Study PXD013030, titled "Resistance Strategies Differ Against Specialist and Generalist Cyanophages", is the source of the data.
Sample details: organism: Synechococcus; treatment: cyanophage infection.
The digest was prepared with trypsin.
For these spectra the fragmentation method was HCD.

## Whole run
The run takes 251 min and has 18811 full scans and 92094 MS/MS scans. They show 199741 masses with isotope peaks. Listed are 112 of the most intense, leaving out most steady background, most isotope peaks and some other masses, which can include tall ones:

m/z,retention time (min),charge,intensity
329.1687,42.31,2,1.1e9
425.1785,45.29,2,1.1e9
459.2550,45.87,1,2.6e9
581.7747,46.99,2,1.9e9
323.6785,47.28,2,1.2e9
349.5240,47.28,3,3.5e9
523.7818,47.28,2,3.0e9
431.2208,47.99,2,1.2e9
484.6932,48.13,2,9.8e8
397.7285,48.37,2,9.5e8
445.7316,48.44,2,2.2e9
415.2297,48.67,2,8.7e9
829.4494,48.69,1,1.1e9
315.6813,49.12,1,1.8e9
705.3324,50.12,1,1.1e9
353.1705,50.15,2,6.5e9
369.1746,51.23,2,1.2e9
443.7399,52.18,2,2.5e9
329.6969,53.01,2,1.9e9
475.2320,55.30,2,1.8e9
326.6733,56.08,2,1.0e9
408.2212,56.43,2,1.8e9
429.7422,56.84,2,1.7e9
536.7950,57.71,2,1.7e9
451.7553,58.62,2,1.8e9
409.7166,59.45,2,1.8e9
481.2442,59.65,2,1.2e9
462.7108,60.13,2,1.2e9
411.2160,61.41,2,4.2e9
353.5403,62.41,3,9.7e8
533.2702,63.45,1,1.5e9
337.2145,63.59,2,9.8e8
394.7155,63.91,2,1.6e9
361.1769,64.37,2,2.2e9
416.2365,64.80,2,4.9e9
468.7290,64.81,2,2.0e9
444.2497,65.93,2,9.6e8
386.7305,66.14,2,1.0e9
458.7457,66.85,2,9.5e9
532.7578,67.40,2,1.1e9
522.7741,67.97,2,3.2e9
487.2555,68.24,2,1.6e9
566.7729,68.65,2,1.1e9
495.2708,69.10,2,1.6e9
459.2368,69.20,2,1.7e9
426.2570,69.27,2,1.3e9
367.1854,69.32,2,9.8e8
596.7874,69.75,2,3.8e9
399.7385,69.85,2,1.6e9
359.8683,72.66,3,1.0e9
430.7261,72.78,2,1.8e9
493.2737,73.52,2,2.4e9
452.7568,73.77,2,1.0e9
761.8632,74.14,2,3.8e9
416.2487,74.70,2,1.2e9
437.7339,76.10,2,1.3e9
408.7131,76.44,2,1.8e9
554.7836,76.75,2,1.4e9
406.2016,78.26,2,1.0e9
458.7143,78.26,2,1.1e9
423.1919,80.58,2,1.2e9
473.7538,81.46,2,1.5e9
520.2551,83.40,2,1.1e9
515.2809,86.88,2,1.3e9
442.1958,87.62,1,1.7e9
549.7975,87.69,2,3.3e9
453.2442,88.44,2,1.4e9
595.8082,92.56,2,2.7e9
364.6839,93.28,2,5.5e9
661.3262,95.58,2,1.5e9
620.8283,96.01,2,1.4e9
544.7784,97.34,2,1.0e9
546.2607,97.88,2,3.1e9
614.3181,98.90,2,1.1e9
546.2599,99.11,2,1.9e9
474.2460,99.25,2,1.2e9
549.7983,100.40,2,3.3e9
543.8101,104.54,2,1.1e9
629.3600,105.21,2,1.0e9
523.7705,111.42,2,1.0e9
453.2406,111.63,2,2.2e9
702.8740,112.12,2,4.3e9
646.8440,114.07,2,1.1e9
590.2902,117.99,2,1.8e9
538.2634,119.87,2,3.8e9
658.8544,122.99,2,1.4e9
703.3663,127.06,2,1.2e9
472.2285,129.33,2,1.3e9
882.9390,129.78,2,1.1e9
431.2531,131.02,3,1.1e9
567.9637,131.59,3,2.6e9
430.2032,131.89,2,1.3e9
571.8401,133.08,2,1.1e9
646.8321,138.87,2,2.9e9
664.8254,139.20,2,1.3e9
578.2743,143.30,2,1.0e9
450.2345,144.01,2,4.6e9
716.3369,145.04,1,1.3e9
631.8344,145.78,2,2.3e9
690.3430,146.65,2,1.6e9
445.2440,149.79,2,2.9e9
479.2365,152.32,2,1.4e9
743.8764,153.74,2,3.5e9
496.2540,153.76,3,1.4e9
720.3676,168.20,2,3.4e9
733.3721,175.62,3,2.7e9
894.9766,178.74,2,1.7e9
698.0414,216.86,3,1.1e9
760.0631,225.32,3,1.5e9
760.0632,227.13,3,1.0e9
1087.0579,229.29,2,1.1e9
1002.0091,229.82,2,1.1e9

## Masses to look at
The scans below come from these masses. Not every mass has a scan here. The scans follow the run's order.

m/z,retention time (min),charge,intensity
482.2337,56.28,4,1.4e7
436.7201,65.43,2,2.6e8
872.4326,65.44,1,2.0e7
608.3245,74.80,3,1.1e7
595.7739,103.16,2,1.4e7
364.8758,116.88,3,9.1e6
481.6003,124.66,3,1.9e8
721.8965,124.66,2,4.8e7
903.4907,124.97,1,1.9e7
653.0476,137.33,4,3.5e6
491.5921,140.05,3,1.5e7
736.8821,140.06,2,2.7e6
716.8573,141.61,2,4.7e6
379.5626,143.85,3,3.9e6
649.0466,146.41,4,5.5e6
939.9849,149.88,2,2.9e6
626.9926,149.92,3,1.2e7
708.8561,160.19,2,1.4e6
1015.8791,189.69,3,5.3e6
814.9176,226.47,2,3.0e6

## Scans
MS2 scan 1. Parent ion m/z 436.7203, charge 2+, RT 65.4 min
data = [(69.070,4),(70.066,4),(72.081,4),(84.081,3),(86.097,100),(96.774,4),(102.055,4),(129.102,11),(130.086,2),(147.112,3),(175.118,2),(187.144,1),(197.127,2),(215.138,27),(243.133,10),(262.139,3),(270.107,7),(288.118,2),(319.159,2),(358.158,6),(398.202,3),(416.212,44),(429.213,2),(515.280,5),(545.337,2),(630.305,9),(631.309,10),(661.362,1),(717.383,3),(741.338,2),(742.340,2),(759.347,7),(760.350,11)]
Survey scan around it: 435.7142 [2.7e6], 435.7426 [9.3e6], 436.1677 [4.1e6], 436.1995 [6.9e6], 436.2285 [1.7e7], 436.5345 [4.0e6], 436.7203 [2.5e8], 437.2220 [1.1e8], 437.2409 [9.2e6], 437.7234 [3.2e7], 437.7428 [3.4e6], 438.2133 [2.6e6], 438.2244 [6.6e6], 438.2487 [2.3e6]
Peaks accounted for:
* 147.112 = y1
* 262.139 = y2
* 319.159 = y3
* 416.212 = y4
* 515.280 = y5
* 630.305 = y6
* 759.347 = y7
* 243.133 = b2
* 358.158 = b3
* 129.102 = y1-H2O
* 130.086 = y1-NH3
* 398.202 = y4-H2O
* 741.338 = y7-H2O
* 215.138 = a2
* 197.127 = int(VP)
* 270.107 = int(PGD)
* 70.066 = Imm-P
* 72.081 = Imm-V
* 84.081 = Imm-K-NH3
* 86.097 = Imm-L/I
* 102.055 = Imm-E
Possible sequences:
* IEDVPGDK - firm, 99%

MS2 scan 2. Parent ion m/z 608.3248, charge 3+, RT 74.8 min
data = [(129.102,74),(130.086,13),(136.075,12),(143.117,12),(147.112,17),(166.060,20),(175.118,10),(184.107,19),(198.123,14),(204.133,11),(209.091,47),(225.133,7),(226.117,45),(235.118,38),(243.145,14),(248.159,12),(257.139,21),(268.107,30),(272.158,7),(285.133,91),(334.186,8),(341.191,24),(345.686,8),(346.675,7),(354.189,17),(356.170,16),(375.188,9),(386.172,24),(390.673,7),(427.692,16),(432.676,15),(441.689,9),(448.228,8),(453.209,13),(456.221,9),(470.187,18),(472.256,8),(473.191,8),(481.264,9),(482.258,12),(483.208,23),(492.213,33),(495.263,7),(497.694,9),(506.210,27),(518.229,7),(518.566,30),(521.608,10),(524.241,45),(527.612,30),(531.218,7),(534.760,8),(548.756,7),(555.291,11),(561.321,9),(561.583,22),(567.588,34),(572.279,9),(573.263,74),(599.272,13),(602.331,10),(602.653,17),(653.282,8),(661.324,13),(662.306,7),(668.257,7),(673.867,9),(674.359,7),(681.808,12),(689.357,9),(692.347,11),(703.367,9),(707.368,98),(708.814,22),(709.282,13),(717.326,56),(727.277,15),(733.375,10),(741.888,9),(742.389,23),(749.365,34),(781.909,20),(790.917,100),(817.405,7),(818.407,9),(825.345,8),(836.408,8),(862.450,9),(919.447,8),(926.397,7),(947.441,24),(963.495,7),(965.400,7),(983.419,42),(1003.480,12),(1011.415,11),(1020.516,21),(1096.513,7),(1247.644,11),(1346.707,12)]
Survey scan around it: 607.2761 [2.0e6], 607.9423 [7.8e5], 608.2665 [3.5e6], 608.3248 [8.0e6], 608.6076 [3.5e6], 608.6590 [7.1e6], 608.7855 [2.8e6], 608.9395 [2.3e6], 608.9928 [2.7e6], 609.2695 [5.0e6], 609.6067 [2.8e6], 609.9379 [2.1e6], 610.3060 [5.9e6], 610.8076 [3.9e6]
Peaks accounted for:
* 147.112 = y1
* 204.133 = y2
* 341.191 = y3
* 456.221 = y4
* 555.291 = y5
* 692.347 = y6
* 346.675 = y6^2+
* 749.365 = y7
* 375.188 = y7^2+
* 862.450 = y8
* 963.495 = y9
* 482.258 = y9^2+
* 1020.516 = y10
* 1247.644 = y12
* 1346.707 = y13
* 673.867 = y13^2+
* 742.389 = y14^2+
* 495.263 = y14^3+
* 790.917 = y15^2+
* 527.612 = y15^3+
* 243.145 = b2
* 345.686 = b6^2+
* 481.264 = b9^2+
* 741.888 = b14^2+
* 129.102 = y1-H2O
* 130.086 = y1-NH3
* 1003.480 = y10-NH3
* 781.909 = y15-H2O^2+
* 225.133 = b2-H2O
* 226.117 = b2-NH3
* 472.256 = b9-H2O^2+
* 733.375 = b14-NH3^2+
* 602.331 = prec-H2O^3+
* 602.653 = prec-NH3^3+
* 272.158 = int(IGT)
* 334.186 = int(PHV)
* 448.228 = int(PHVN)
Possible sequences:
* NKPHVNIGTIGHVDHGK - firm, 99%

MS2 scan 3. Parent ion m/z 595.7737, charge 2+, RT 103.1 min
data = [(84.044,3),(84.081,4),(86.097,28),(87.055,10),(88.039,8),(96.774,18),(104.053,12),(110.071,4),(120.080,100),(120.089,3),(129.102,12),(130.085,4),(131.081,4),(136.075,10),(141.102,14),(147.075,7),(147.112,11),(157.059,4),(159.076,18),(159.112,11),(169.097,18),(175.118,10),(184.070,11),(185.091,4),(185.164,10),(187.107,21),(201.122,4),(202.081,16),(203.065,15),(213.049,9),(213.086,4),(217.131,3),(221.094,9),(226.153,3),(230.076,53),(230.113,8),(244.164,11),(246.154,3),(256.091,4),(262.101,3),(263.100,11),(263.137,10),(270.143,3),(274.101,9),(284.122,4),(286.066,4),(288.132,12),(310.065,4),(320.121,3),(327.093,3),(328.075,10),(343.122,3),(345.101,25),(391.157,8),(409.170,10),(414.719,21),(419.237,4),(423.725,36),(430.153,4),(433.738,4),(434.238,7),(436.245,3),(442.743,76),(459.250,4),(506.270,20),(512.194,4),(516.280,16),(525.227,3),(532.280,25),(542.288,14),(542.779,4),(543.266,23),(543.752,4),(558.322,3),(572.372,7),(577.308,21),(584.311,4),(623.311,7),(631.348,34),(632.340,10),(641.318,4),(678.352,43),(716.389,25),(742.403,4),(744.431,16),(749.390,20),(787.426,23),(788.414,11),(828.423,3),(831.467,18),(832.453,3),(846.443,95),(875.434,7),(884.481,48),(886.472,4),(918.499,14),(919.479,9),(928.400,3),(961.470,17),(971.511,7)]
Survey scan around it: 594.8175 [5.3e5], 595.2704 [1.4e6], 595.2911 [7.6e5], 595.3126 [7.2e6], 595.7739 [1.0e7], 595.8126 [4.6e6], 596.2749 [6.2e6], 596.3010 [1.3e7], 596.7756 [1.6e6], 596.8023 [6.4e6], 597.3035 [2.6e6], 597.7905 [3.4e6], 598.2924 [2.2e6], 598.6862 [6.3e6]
Peaks accounted for:
* 263.137 = y2
* 419.237 = y3
* 506.270 = y4
* 577.308 = y5
* 678.352 = y6
* 749.390 = y7
* 846.443 = y8
* 423.725 = y8^2+
* 961.470 = y9
* 230.076 = b2
* 345.101 = b3
* 928.400 = b9
* 828.423 = y8-H2O
* 414.719 = y8-H2O^2+
* 213.049 = b2-NH3
* 327.093 = b3-H2O
* 328.075 = b3-NH3
* 87.055 = a1
* 202.081 = a2
* 270.143 = int(PAT)
* 284.122 = int(DPA)
* 584.311 = int(PATASR)
* 88.039 = Imm-D
* 120.080 = Imm-F
Possible sequences:
* NDDPATASRPF - firm, 99%

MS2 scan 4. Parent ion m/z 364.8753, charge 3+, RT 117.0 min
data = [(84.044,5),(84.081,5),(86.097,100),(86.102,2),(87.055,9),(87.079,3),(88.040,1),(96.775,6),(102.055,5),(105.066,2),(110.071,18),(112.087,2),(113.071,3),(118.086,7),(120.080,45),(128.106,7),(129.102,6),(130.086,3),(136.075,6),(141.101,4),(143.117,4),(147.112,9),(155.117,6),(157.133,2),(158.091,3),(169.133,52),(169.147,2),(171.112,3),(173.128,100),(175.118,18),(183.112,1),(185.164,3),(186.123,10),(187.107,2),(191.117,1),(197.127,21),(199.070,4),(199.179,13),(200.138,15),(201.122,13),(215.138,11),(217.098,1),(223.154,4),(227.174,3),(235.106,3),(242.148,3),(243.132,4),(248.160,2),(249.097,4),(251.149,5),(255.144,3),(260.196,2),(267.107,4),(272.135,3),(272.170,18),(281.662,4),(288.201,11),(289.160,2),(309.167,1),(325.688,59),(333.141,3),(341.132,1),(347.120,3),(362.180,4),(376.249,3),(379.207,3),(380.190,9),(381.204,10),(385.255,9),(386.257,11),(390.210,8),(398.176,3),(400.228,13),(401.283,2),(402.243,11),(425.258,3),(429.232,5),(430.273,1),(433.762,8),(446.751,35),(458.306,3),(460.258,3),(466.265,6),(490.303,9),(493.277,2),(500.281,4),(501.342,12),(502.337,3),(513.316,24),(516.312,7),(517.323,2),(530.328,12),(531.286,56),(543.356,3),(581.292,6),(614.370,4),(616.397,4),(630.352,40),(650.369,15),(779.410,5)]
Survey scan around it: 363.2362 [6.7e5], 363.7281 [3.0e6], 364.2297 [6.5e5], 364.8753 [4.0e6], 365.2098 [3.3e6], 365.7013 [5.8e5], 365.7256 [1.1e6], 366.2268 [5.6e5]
Peaks accounted for: none made
Possible sequences: no reliable match

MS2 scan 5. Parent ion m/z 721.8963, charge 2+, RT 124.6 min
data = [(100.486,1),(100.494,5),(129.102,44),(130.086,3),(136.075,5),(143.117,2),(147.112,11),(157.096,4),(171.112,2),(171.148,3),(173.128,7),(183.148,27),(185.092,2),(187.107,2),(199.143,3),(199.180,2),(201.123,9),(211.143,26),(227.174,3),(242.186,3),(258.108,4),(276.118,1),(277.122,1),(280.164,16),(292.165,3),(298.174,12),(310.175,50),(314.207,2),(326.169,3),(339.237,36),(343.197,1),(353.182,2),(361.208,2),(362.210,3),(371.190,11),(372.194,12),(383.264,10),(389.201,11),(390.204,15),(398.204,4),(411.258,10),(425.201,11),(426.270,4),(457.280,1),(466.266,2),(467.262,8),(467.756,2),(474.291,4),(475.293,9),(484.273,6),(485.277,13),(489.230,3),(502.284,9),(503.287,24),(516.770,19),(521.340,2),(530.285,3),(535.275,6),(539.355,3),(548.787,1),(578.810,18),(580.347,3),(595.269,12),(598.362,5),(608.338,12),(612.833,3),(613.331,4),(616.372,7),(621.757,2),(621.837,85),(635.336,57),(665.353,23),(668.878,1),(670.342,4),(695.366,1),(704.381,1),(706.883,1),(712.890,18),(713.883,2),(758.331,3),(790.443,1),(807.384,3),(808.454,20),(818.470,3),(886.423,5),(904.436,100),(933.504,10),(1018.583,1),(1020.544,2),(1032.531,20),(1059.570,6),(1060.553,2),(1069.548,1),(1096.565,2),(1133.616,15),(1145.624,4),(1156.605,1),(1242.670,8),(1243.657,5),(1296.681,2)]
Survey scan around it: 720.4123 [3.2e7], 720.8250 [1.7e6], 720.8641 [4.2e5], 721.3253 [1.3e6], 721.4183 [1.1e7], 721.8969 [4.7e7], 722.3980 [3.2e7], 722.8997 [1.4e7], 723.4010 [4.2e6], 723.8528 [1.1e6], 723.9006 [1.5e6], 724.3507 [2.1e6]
Peaks accounted for:
* 147.112 = y1
* 310.175 = y2
* 425.201 = y3
* 635.336 = y5
* 807.384 = y7
* 904.436 = y8
* 1032.531 = y9
* 516.770 = y9^2+
* 1145.624 = y10
* 1242.670 = y11
* 621.837 = y11^2+
* 665.353 = y12^2+
* 201.123 = b2
* 298.174 = b3
* 411.258 = b4
* 539.355 = b5
* 808.454 = b8
* 1018.583 = b10
* 1133.616 = b11
* 1296.681 = b12
* 129.102 = y1-H2O
* 130.086 = y1-NH3
* 292.165 = y2-H2O
* 886.423 = y8-H2O
* 612.833 = y11-H2O^2+
* 280.164 = b3-H2O
* 521.340 = b5-H2O
* 790.443 = b8-H2O
* 173.128 = a2
* 383.264 = a4
* 712.890 = prec-H2O^2+
* 157.096 = int(SP-CO)
* 183.148 = int(PI-CO)
* 185.092 = int(SP)
* 211.143 = int(PI)
* 242.186 = int(IK)
* 326.169 = int(DPI)
* 339.237 = int(PIK)
* 398.204 = int(KPGD)
* 426.270 = int(SPIK)
* 489.230 = int(PIDY)
* 595.269 = int(PGDPID)
* 608.338 = int(PIKPGD)
* 136.075 = Imm-Y
* 613.331 = y11-H2O^2+ 13C
Possible sequences:
* LSPIKPGDPIDYK - firm, 99%

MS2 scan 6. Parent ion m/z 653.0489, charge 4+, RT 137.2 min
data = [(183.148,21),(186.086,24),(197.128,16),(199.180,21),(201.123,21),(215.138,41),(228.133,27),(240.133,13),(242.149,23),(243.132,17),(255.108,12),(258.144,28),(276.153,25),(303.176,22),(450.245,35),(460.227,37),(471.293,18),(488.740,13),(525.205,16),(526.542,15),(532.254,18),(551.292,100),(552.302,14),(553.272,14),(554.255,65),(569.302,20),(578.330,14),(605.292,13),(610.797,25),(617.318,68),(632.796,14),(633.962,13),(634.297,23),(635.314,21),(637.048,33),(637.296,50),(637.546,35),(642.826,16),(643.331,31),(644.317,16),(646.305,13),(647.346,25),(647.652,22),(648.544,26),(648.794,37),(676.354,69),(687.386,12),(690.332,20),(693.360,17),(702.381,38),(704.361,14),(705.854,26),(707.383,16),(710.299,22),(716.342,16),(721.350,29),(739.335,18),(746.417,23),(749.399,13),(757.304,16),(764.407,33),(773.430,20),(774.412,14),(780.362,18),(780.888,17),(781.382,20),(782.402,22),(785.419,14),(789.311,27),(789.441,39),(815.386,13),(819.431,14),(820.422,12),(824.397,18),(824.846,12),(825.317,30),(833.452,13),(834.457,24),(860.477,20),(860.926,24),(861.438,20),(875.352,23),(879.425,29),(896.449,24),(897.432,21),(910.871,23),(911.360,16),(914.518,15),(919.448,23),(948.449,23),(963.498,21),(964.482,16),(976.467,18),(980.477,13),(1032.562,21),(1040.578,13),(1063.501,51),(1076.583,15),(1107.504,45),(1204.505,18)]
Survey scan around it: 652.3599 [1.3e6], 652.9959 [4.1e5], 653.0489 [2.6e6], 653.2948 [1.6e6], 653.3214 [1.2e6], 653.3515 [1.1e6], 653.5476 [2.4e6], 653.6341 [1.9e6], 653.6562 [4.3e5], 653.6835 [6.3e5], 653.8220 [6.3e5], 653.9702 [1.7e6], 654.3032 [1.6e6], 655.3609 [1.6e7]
Peaks accounted for:
* 276.153 = y2
* 710.299 = y6
* 825.317 = y7
* 525.205 = y9^2+
* 789.311 = y13^2+
* 526.542 = y13^3+
* 875.352 = y15^2+
* 910.871 = y16^2+
* 676.354 = b5
* 789.441 = b6
* 860.477 = b7
* 1032.562 = b9
* 642.826 = b11^2+
* 780.888 = b13^2+
* 824.397 = b14^2+
* 633.962 = b16^3+
* 258.144 = y2-H2O
* 646.305 = y6-CH4SO
* 815.386 = b14-H2O^2+
* 637.048 = prec-CH4SO^4+
* 648.544 = prec-H2O^4+
* 648.794 = prec-NH3^4+
* 242.149 = int(GIA)
* 634.297 = b16^3+ 13C
* 637.296 = prec-CH4SO^4+ 13C
* 637.546 = prec-CH4SO^4+ 13C2
* 781.382 = b13^2+ 13C
Possible sequences:
* RIWYGIATAHDFESHDGM[Oxidation]TEEK - firm, 99%

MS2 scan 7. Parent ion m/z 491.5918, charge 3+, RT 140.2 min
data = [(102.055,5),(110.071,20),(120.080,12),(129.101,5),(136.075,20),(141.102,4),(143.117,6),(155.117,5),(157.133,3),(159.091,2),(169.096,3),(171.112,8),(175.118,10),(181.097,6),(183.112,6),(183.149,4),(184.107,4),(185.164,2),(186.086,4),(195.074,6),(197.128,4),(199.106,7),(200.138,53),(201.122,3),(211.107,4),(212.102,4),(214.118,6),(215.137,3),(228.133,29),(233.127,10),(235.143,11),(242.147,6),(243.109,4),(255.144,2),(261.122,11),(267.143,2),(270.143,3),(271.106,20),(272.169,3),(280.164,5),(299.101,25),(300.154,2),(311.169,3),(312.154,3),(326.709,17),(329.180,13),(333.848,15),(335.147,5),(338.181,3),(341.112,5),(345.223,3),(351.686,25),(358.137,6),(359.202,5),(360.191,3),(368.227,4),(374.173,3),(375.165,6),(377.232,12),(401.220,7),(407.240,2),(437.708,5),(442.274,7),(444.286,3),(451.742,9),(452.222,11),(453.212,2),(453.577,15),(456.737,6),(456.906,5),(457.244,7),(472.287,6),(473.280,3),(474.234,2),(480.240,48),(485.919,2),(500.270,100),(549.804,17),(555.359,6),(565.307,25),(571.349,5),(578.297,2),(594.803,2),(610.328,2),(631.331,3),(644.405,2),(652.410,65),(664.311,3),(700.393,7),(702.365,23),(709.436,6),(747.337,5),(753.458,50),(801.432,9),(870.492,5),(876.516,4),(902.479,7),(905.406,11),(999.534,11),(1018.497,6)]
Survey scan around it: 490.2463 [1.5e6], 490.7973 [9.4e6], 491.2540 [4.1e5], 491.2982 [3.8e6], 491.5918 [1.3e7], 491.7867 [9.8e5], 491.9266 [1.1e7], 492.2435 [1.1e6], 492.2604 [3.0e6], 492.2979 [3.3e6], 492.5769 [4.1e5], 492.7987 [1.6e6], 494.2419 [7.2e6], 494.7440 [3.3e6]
Peaks accounted for:
* 175.118 = y1
* 338.181 = y2
* 452.222 = y3
* 565.307 = y4
* 702.365 = y5
* 351.686 = y5^2+
* 801.432 = y6
* 401.220 = y6^2+
* 902.479 = y7
* 451.742 = y7^2+
* 999.534 = y8
* 500.270 = y8^2+
* 549.804 = y9^2+
* 631.331 = y10^2+
* 453.577 = y11^3+
* 212.102 = b2
* 375.165 = b3
* 474.234 = b4
* 195.074 = b2-NH3
* 358.137 = b3-NH3
* 184.107 = a2
* 485.919 = prec-NH3^3+
* 360.191 = int(PYV)
* 457.244 = int(PYVP)
* 110.071 = Imm-H
* 136.075 = Imm-Y
Possible sequences:
* NPYVPTVHLNYR - firm, 99%

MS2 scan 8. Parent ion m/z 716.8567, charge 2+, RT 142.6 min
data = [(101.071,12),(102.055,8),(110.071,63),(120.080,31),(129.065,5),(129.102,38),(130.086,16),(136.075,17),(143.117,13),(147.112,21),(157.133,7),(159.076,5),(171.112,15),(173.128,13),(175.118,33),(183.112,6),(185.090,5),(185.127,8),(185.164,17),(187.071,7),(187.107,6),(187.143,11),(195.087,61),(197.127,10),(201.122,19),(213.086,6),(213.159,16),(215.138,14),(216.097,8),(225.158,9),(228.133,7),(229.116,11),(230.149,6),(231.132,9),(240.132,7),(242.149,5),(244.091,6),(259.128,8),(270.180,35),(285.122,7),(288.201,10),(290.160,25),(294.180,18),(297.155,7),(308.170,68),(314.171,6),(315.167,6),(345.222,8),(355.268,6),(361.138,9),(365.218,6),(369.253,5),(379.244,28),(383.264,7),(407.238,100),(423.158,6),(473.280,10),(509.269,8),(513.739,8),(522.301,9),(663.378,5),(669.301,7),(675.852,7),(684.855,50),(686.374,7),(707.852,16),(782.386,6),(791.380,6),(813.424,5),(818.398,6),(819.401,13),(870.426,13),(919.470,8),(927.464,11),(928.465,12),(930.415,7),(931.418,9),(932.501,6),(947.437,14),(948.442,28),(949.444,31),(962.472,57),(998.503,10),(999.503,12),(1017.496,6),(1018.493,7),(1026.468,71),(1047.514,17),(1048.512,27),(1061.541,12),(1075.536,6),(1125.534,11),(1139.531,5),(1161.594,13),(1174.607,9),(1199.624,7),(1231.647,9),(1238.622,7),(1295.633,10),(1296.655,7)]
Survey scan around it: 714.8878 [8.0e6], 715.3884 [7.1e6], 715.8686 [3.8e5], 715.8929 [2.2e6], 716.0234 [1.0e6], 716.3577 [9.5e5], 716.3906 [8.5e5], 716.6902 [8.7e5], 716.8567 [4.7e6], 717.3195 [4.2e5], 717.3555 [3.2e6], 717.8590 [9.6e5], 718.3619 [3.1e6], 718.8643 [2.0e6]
Peaks accounted for:
* 147.112 = y1
* 294.180 = y2
* 365.218 = y3
* 509.269 = y5
* 669.301 = y6
* 782.386 = y7
* 1026.468 = y9
* 513.739 = y9^2+
* 1125.534 = y10
* 1238.622 = y11
* 1295.633 = y12
* 195.087 = b2
* 308.170 = b3
* 407.238 = b4
* 1139.531 = b11
* 129.102 = y1-H2O
* 130.086 = y1-NH3
* 962.472 = y9-CH4SO
* 1061.541 = y10-CH4SO
* 1231.647 = y12-CH4SO
* 290.160 = b3-H2O
* 1075.536 = b11-CH4SO
* 379.244 = a4
* 684.855 = prec-CH4SO^2+
* 707.852 = prec-H2O^2+
* 216.097 = int(GSA)
* 270.180 = int(GLV)
* 110.071 = Imm-H
* 120.080 = Imm-F
Possible sequences:
* HGLVPM[Oxidation]LC[Carbamidomethyl]GSAFK - firm, 99%

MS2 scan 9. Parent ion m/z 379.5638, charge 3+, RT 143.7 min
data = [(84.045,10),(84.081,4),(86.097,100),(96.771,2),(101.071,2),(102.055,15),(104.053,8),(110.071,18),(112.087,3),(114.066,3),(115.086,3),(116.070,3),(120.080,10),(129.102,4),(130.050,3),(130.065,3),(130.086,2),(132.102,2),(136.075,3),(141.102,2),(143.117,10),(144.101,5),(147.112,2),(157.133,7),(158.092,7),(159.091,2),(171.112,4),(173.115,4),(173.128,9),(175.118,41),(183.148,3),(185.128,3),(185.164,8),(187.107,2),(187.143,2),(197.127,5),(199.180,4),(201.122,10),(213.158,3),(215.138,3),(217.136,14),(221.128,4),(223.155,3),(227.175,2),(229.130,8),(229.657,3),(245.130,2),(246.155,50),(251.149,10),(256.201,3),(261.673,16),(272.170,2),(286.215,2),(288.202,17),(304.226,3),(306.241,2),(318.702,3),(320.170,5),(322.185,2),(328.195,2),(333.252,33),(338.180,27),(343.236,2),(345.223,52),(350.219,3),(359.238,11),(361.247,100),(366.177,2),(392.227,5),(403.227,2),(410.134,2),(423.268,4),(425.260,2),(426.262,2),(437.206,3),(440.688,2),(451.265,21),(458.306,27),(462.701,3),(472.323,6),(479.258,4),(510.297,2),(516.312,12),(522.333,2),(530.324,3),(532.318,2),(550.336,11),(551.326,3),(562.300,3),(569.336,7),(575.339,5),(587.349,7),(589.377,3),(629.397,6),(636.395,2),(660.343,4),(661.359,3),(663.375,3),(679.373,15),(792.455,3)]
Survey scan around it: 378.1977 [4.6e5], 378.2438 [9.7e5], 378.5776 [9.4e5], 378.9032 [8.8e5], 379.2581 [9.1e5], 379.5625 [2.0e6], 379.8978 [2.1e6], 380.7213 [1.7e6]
Peaks accounted for:
* 175.118 = y1
* 246.155 = y2
* 345.223 = y3
* 173.115 = y3^2+
* 458.306 = y4
* 229.657 = y4^2+
* 587.349 = y5
* 201.122 = b2
* 338.180 = b3
* 451.265 = b4
* 550.336 = b5
* 679.373 = b6
* 792.455 = b7
* 158.092 = y1-NH3
* 229.130 = y2-NH3
* 328.195 = y3-NH3
* 569.336 = y5-H2O
* 320.170 = b3-H2O
* 532.318 = b5-H2O
* 661.359 = b6-H2O
* 173.128 = a2
* 423.268 = a4
* 522.333 = a5
* 143.117 = int(VA-CO)
* 171.112 = int(VA)
* 185.164 = int(LV-CO)
* 213.158 = int(LV)
* 223.155 = int(IH-CO)
* 251.149 = int(IH)
* 350.219 = int(HLV)
* 479.258 = int(HLVE)
* 84.045 = Imm-E-H2O
* 86.097 = Imm-L/I
* 102.055 = Imm-E
* 110.071 = Imm-H
* 112.087 = Imm-R-NH3
Possible sequences:
* SIHLVELVAR - firm, 99%

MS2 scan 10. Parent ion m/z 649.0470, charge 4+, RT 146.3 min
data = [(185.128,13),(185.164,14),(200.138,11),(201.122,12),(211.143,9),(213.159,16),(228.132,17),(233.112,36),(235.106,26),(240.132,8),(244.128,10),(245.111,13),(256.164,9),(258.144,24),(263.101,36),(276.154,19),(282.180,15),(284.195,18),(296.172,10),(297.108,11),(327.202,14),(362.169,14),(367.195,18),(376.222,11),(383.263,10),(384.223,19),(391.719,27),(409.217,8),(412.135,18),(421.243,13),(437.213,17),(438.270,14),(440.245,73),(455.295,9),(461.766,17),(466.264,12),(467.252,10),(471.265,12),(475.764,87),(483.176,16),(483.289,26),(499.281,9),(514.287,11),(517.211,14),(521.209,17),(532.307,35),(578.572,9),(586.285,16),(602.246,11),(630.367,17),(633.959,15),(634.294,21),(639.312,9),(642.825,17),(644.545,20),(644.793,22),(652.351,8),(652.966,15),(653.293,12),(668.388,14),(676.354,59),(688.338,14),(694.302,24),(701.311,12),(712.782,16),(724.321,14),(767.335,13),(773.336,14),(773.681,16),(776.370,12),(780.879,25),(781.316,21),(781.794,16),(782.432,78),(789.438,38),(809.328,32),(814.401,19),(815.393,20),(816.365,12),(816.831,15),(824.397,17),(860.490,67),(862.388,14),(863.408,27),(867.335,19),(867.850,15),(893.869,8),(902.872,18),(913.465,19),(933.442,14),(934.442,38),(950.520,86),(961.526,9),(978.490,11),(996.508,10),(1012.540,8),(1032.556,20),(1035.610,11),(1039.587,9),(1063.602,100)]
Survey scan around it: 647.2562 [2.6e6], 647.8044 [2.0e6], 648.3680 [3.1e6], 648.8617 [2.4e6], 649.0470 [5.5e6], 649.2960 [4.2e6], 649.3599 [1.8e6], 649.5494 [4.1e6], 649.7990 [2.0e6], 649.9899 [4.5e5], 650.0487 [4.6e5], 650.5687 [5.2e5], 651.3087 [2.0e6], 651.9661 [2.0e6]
Compared with scan 6, the neutral mass is about 16.01 Da lighter. The peaks in common include that scan's b5, b6, b9, b11^2+, b13^2+, b14^2+, b16^3+ and y2. Moved by the same mass, divided by the ion's charge: scan 6's y6 to 694.302, y7 to 809.328, y9^2+ to 517.211, y13^2+ to 781.316, y13^3+ to 521.209.
Peaks accounted for:
* 276.154 = y2
* 694.302 = y6
* 809.328 = y7
* 517.211 = y9^2+
* 712.782 = y12^2+
* 781.316 = y13^2+
* 521.209 = y13^3+
* 816.831 = y14^2+
* 578.572 = y15^3+
* 902.872 = y16^2+
* 602.246 = y16^3+
* 676.354 = b5
* 789.438 = b6
* 961.526 = b8
* 1032.556 = b9
* 642.825 = b11^2+
* 780.879 = b13^2+
* 824.397 = b14^2+
* 633.959 = b16^3+
* 652.966 = b17^3+
* 773.336 = b20^3+
* 816.365 = b21^3+
* 258.144 = y2-H2O
* 245.111 = y4-NH3^2+
* 893.869 = y16-H2O^2+
* 815.393 = b14-H2O^2+
* 644.545 = prec-H2O^4+
* 644.793 = prec-NH3^4+
* 244.128 = int(ATA)
* 634.294 = b16^3+ 13C
Possible sequences:
* RIWYGIATAHDFESHDGMTEEK - firm, 99%

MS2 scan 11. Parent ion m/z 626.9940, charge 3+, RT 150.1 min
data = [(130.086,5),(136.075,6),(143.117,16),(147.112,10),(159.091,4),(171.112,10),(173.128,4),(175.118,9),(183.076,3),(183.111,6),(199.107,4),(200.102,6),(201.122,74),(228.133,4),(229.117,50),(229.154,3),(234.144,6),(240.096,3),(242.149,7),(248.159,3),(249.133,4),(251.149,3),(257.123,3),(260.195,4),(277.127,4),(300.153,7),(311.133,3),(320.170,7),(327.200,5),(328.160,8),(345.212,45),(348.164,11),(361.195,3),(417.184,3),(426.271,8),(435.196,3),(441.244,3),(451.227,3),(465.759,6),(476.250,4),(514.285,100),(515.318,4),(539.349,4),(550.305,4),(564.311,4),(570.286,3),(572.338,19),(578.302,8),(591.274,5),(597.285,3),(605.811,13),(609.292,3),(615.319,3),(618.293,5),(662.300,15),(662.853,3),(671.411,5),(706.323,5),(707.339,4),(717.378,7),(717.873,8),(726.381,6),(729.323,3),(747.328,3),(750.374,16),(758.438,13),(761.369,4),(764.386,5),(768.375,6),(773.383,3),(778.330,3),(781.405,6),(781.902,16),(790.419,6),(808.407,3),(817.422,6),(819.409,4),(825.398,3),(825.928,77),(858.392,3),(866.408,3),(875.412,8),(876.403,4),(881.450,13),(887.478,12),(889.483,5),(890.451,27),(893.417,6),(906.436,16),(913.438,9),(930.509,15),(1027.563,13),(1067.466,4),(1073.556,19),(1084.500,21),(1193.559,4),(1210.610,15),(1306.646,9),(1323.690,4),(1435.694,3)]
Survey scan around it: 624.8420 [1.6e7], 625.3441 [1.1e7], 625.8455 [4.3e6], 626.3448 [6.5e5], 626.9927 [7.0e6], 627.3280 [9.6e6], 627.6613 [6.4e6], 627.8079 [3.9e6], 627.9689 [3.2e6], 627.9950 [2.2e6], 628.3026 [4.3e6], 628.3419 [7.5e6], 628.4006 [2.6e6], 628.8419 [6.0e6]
Peaks accounted for:
* 147.112 = y1
* 248.159 = y2
* 345.212 = y3
* 515.318 = y5
* 572.338 = y6
* 671.411 = y7
* 758.438 = y8
* 887.478 = y9
* 1073.556 = y10
* 1210.610 = y11
* 605.811 = y11^2+
* 1323.690 = y12
* 726.381 = y13^2+
* 825.928 = y15^2+
* 890.451 = y16^2+
* 229.117 = b2
* 300.153 = b3
* 130.086 = y1-NH3
* 327.200 = y3-H2O
* 717.378 = y13-H2O^2+
* 717.873 = y13-NH3^2+
* 781.405 = y14-H2O^2+
* 781.902 = y14-NH3^2+
* 817.422 = y15-NH3^2+
* 881.450 = y16-H2O^2+
* 201.122 = a2
* 143.117 = int(GL-CO)
* 171.112 = int(GL)
* 199.107 = int(PT)
* 200.102 = int(AQ)
* 228.133 = int(GGL)
* 242.149 = int(QL)
* 251.149 = int(LH)
* 257.123 = int(QQ)
* 328.160 = int(AQQ)
* 441.244 = int(AQQL)
* 159.091 = Imm-W
Possible sequences:
* VEAQQLHWESVGGLPTK - firm, 99%

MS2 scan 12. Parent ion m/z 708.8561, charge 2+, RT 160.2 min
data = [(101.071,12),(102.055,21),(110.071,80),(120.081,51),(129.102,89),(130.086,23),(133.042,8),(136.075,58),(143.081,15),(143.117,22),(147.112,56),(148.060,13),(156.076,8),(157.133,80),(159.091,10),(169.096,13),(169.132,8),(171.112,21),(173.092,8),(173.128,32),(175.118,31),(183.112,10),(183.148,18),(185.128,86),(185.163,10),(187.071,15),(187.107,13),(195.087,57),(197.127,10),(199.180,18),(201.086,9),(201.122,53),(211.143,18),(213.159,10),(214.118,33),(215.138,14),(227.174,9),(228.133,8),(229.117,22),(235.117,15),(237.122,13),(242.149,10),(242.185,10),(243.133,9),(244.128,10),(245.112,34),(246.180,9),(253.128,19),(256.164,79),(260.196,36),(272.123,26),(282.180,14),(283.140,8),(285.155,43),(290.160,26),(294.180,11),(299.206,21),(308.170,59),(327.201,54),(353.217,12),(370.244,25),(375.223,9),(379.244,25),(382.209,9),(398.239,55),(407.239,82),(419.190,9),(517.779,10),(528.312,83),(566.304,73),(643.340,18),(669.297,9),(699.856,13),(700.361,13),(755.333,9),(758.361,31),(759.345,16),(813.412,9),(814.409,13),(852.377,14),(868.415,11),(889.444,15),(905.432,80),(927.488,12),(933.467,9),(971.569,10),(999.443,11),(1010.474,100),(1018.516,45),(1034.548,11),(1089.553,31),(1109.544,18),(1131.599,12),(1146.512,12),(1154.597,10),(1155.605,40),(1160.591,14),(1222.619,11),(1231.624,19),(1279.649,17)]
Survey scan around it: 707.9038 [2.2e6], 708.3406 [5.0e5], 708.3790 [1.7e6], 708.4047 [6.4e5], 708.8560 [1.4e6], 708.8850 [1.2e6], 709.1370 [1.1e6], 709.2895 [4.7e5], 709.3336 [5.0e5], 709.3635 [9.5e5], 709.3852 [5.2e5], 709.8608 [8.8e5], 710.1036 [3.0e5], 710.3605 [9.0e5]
Compared with scan 8, this peptide measures about 16.00 Da lighter. Recurring here: scan 8's b2, b3, b4, y1, y2 and y6. Shifted by that mass: that scan's y9 to 1010.474, y10 to 1109.544, y11 to 1222.619, y12 to 1279.649.
Peaks accounted for:
* 147.112 = y1
* 294.180 = y2
* 669.297 = y6
* 1010.474 = y9
* 1109.544 = y10
* 1222.619 = y11
* 1279.649 = y12
* 195.087 = b2
* 308.170 = b3
* 407.239 = b4
* 129.102 = y1-H2O
* 130.086 = y1-NH3
* 290.160 = b3-H2O
* 379.244 = a4
* 699.856 = prec-H2O^2+
* 110.071 = Imm-H
* 120.081 = Imm-F
* 133.042 = Imm-C(cam)
* 700.361 = prec-H2O^2+ 13C
Possible sequences:
* HGLVPMLC[Carbamidomethyl]GSAFK - firm, 99%

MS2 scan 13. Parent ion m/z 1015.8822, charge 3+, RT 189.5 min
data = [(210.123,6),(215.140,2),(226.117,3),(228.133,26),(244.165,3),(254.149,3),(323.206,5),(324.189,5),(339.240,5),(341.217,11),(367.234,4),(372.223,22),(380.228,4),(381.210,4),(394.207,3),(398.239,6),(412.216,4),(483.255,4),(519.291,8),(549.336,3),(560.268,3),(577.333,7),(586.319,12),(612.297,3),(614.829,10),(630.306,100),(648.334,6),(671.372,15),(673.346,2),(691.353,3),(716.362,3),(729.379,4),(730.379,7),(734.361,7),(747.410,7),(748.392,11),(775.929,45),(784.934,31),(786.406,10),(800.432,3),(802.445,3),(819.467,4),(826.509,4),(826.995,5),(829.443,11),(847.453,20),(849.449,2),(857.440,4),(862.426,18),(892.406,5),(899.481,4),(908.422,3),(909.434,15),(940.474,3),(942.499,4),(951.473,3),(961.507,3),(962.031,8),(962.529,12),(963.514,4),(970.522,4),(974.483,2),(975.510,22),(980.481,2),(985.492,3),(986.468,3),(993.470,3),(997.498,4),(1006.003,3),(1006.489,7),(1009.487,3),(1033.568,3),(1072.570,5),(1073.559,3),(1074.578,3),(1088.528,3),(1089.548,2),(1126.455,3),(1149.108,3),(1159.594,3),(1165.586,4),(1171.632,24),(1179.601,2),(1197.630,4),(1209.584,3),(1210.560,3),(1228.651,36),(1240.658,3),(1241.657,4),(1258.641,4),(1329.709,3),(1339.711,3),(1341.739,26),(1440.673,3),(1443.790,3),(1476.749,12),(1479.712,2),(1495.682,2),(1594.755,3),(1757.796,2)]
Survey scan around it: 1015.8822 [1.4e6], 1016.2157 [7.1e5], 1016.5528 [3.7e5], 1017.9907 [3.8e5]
Peaks accounted for: none made
Possible sequences: no confident match

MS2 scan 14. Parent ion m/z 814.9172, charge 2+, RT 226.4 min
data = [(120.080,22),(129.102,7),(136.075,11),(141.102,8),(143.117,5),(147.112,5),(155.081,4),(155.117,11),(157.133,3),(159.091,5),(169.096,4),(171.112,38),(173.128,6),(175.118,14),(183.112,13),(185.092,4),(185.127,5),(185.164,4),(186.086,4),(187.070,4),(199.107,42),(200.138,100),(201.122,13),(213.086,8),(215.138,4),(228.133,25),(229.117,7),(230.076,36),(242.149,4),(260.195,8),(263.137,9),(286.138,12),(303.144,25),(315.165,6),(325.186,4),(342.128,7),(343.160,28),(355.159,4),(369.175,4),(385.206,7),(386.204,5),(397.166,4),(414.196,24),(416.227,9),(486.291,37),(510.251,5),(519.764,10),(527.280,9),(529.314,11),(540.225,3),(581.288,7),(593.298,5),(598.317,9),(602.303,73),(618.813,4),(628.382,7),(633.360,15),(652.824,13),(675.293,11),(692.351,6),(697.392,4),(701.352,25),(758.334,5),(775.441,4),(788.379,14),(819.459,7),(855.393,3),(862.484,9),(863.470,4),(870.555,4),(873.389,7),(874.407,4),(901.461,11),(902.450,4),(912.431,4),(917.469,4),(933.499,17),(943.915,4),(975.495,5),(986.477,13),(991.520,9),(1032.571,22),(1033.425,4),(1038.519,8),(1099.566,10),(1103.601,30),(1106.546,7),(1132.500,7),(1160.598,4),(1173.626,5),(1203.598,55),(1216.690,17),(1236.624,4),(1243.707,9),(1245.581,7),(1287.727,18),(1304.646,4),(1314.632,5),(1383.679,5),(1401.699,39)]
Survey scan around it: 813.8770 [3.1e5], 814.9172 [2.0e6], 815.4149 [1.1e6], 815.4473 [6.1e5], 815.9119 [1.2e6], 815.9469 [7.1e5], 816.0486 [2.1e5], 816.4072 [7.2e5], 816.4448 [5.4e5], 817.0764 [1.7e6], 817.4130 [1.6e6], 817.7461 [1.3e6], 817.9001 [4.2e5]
Peaks accounted for:
* 303.144 = y2
* 416.227 = y3
* 529.314 = y4
* 628.382 = y5
* 775.441 = y6
* 862.484 = y7
* 991.520 = y8
* 1106.546 = y9
* 1203.598 = y10
* 602.303 = y10^2+
* 1304.646 = y11
* 652.824 = y11^2+
* 1401.699 = y12
* 701.352 = y12^2+
* 228.133 = b2
* 325.186 = b3
* 593.298 = y10-H2O^2+
* 1383.679 = y12-H2O
* 692.351 = y12-H2O^2+
* 200.138 = a2
* 342.128 = int(PDE)
* 540.225 = int(PTPDE)
* 675.293 = int(PDESFV)
* 120.080 = Imm-F
Possible sequences:
* NIPTPDESFVIIHF - firm, 99%

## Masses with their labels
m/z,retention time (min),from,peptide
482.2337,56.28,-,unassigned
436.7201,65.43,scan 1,IEDVPGDK
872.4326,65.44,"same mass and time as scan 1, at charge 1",IEDVPGDK
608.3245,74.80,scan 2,NKPHVNIGTIGHVDHGK
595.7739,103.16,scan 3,NDDPATASRPF
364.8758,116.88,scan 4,unassigned
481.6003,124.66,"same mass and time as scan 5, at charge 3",LSPIKPGDPIDYK
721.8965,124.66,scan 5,LSPIKPGDPIDYK
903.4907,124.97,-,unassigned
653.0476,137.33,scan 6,RIWYGIATAHDFESHDGM[Oxidation]TEEK
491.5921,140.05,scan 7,NPYVPTVHLNYR
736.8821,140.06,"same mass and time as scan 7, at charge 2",NPYVPTVHLNYR
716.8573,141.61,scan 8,HGLVPM[Oxidation]LC[Carbamidomethyl]GSAFK
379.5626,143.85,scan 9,SIHLVELVAR
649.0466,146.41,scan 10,RIWYGIATAHDFESHDGMTEEK
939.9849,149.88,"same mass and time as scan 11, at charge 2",VEAQQLHWESVGGLPTK
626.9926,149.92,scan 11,VEAQQLHWESVGGLPTK
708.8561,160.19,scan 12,HGLVPMLC[Carbamidomethyl]GSAFK
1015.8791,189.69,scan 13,unassigned
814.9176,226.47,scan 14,NIPTPDESFVIIHF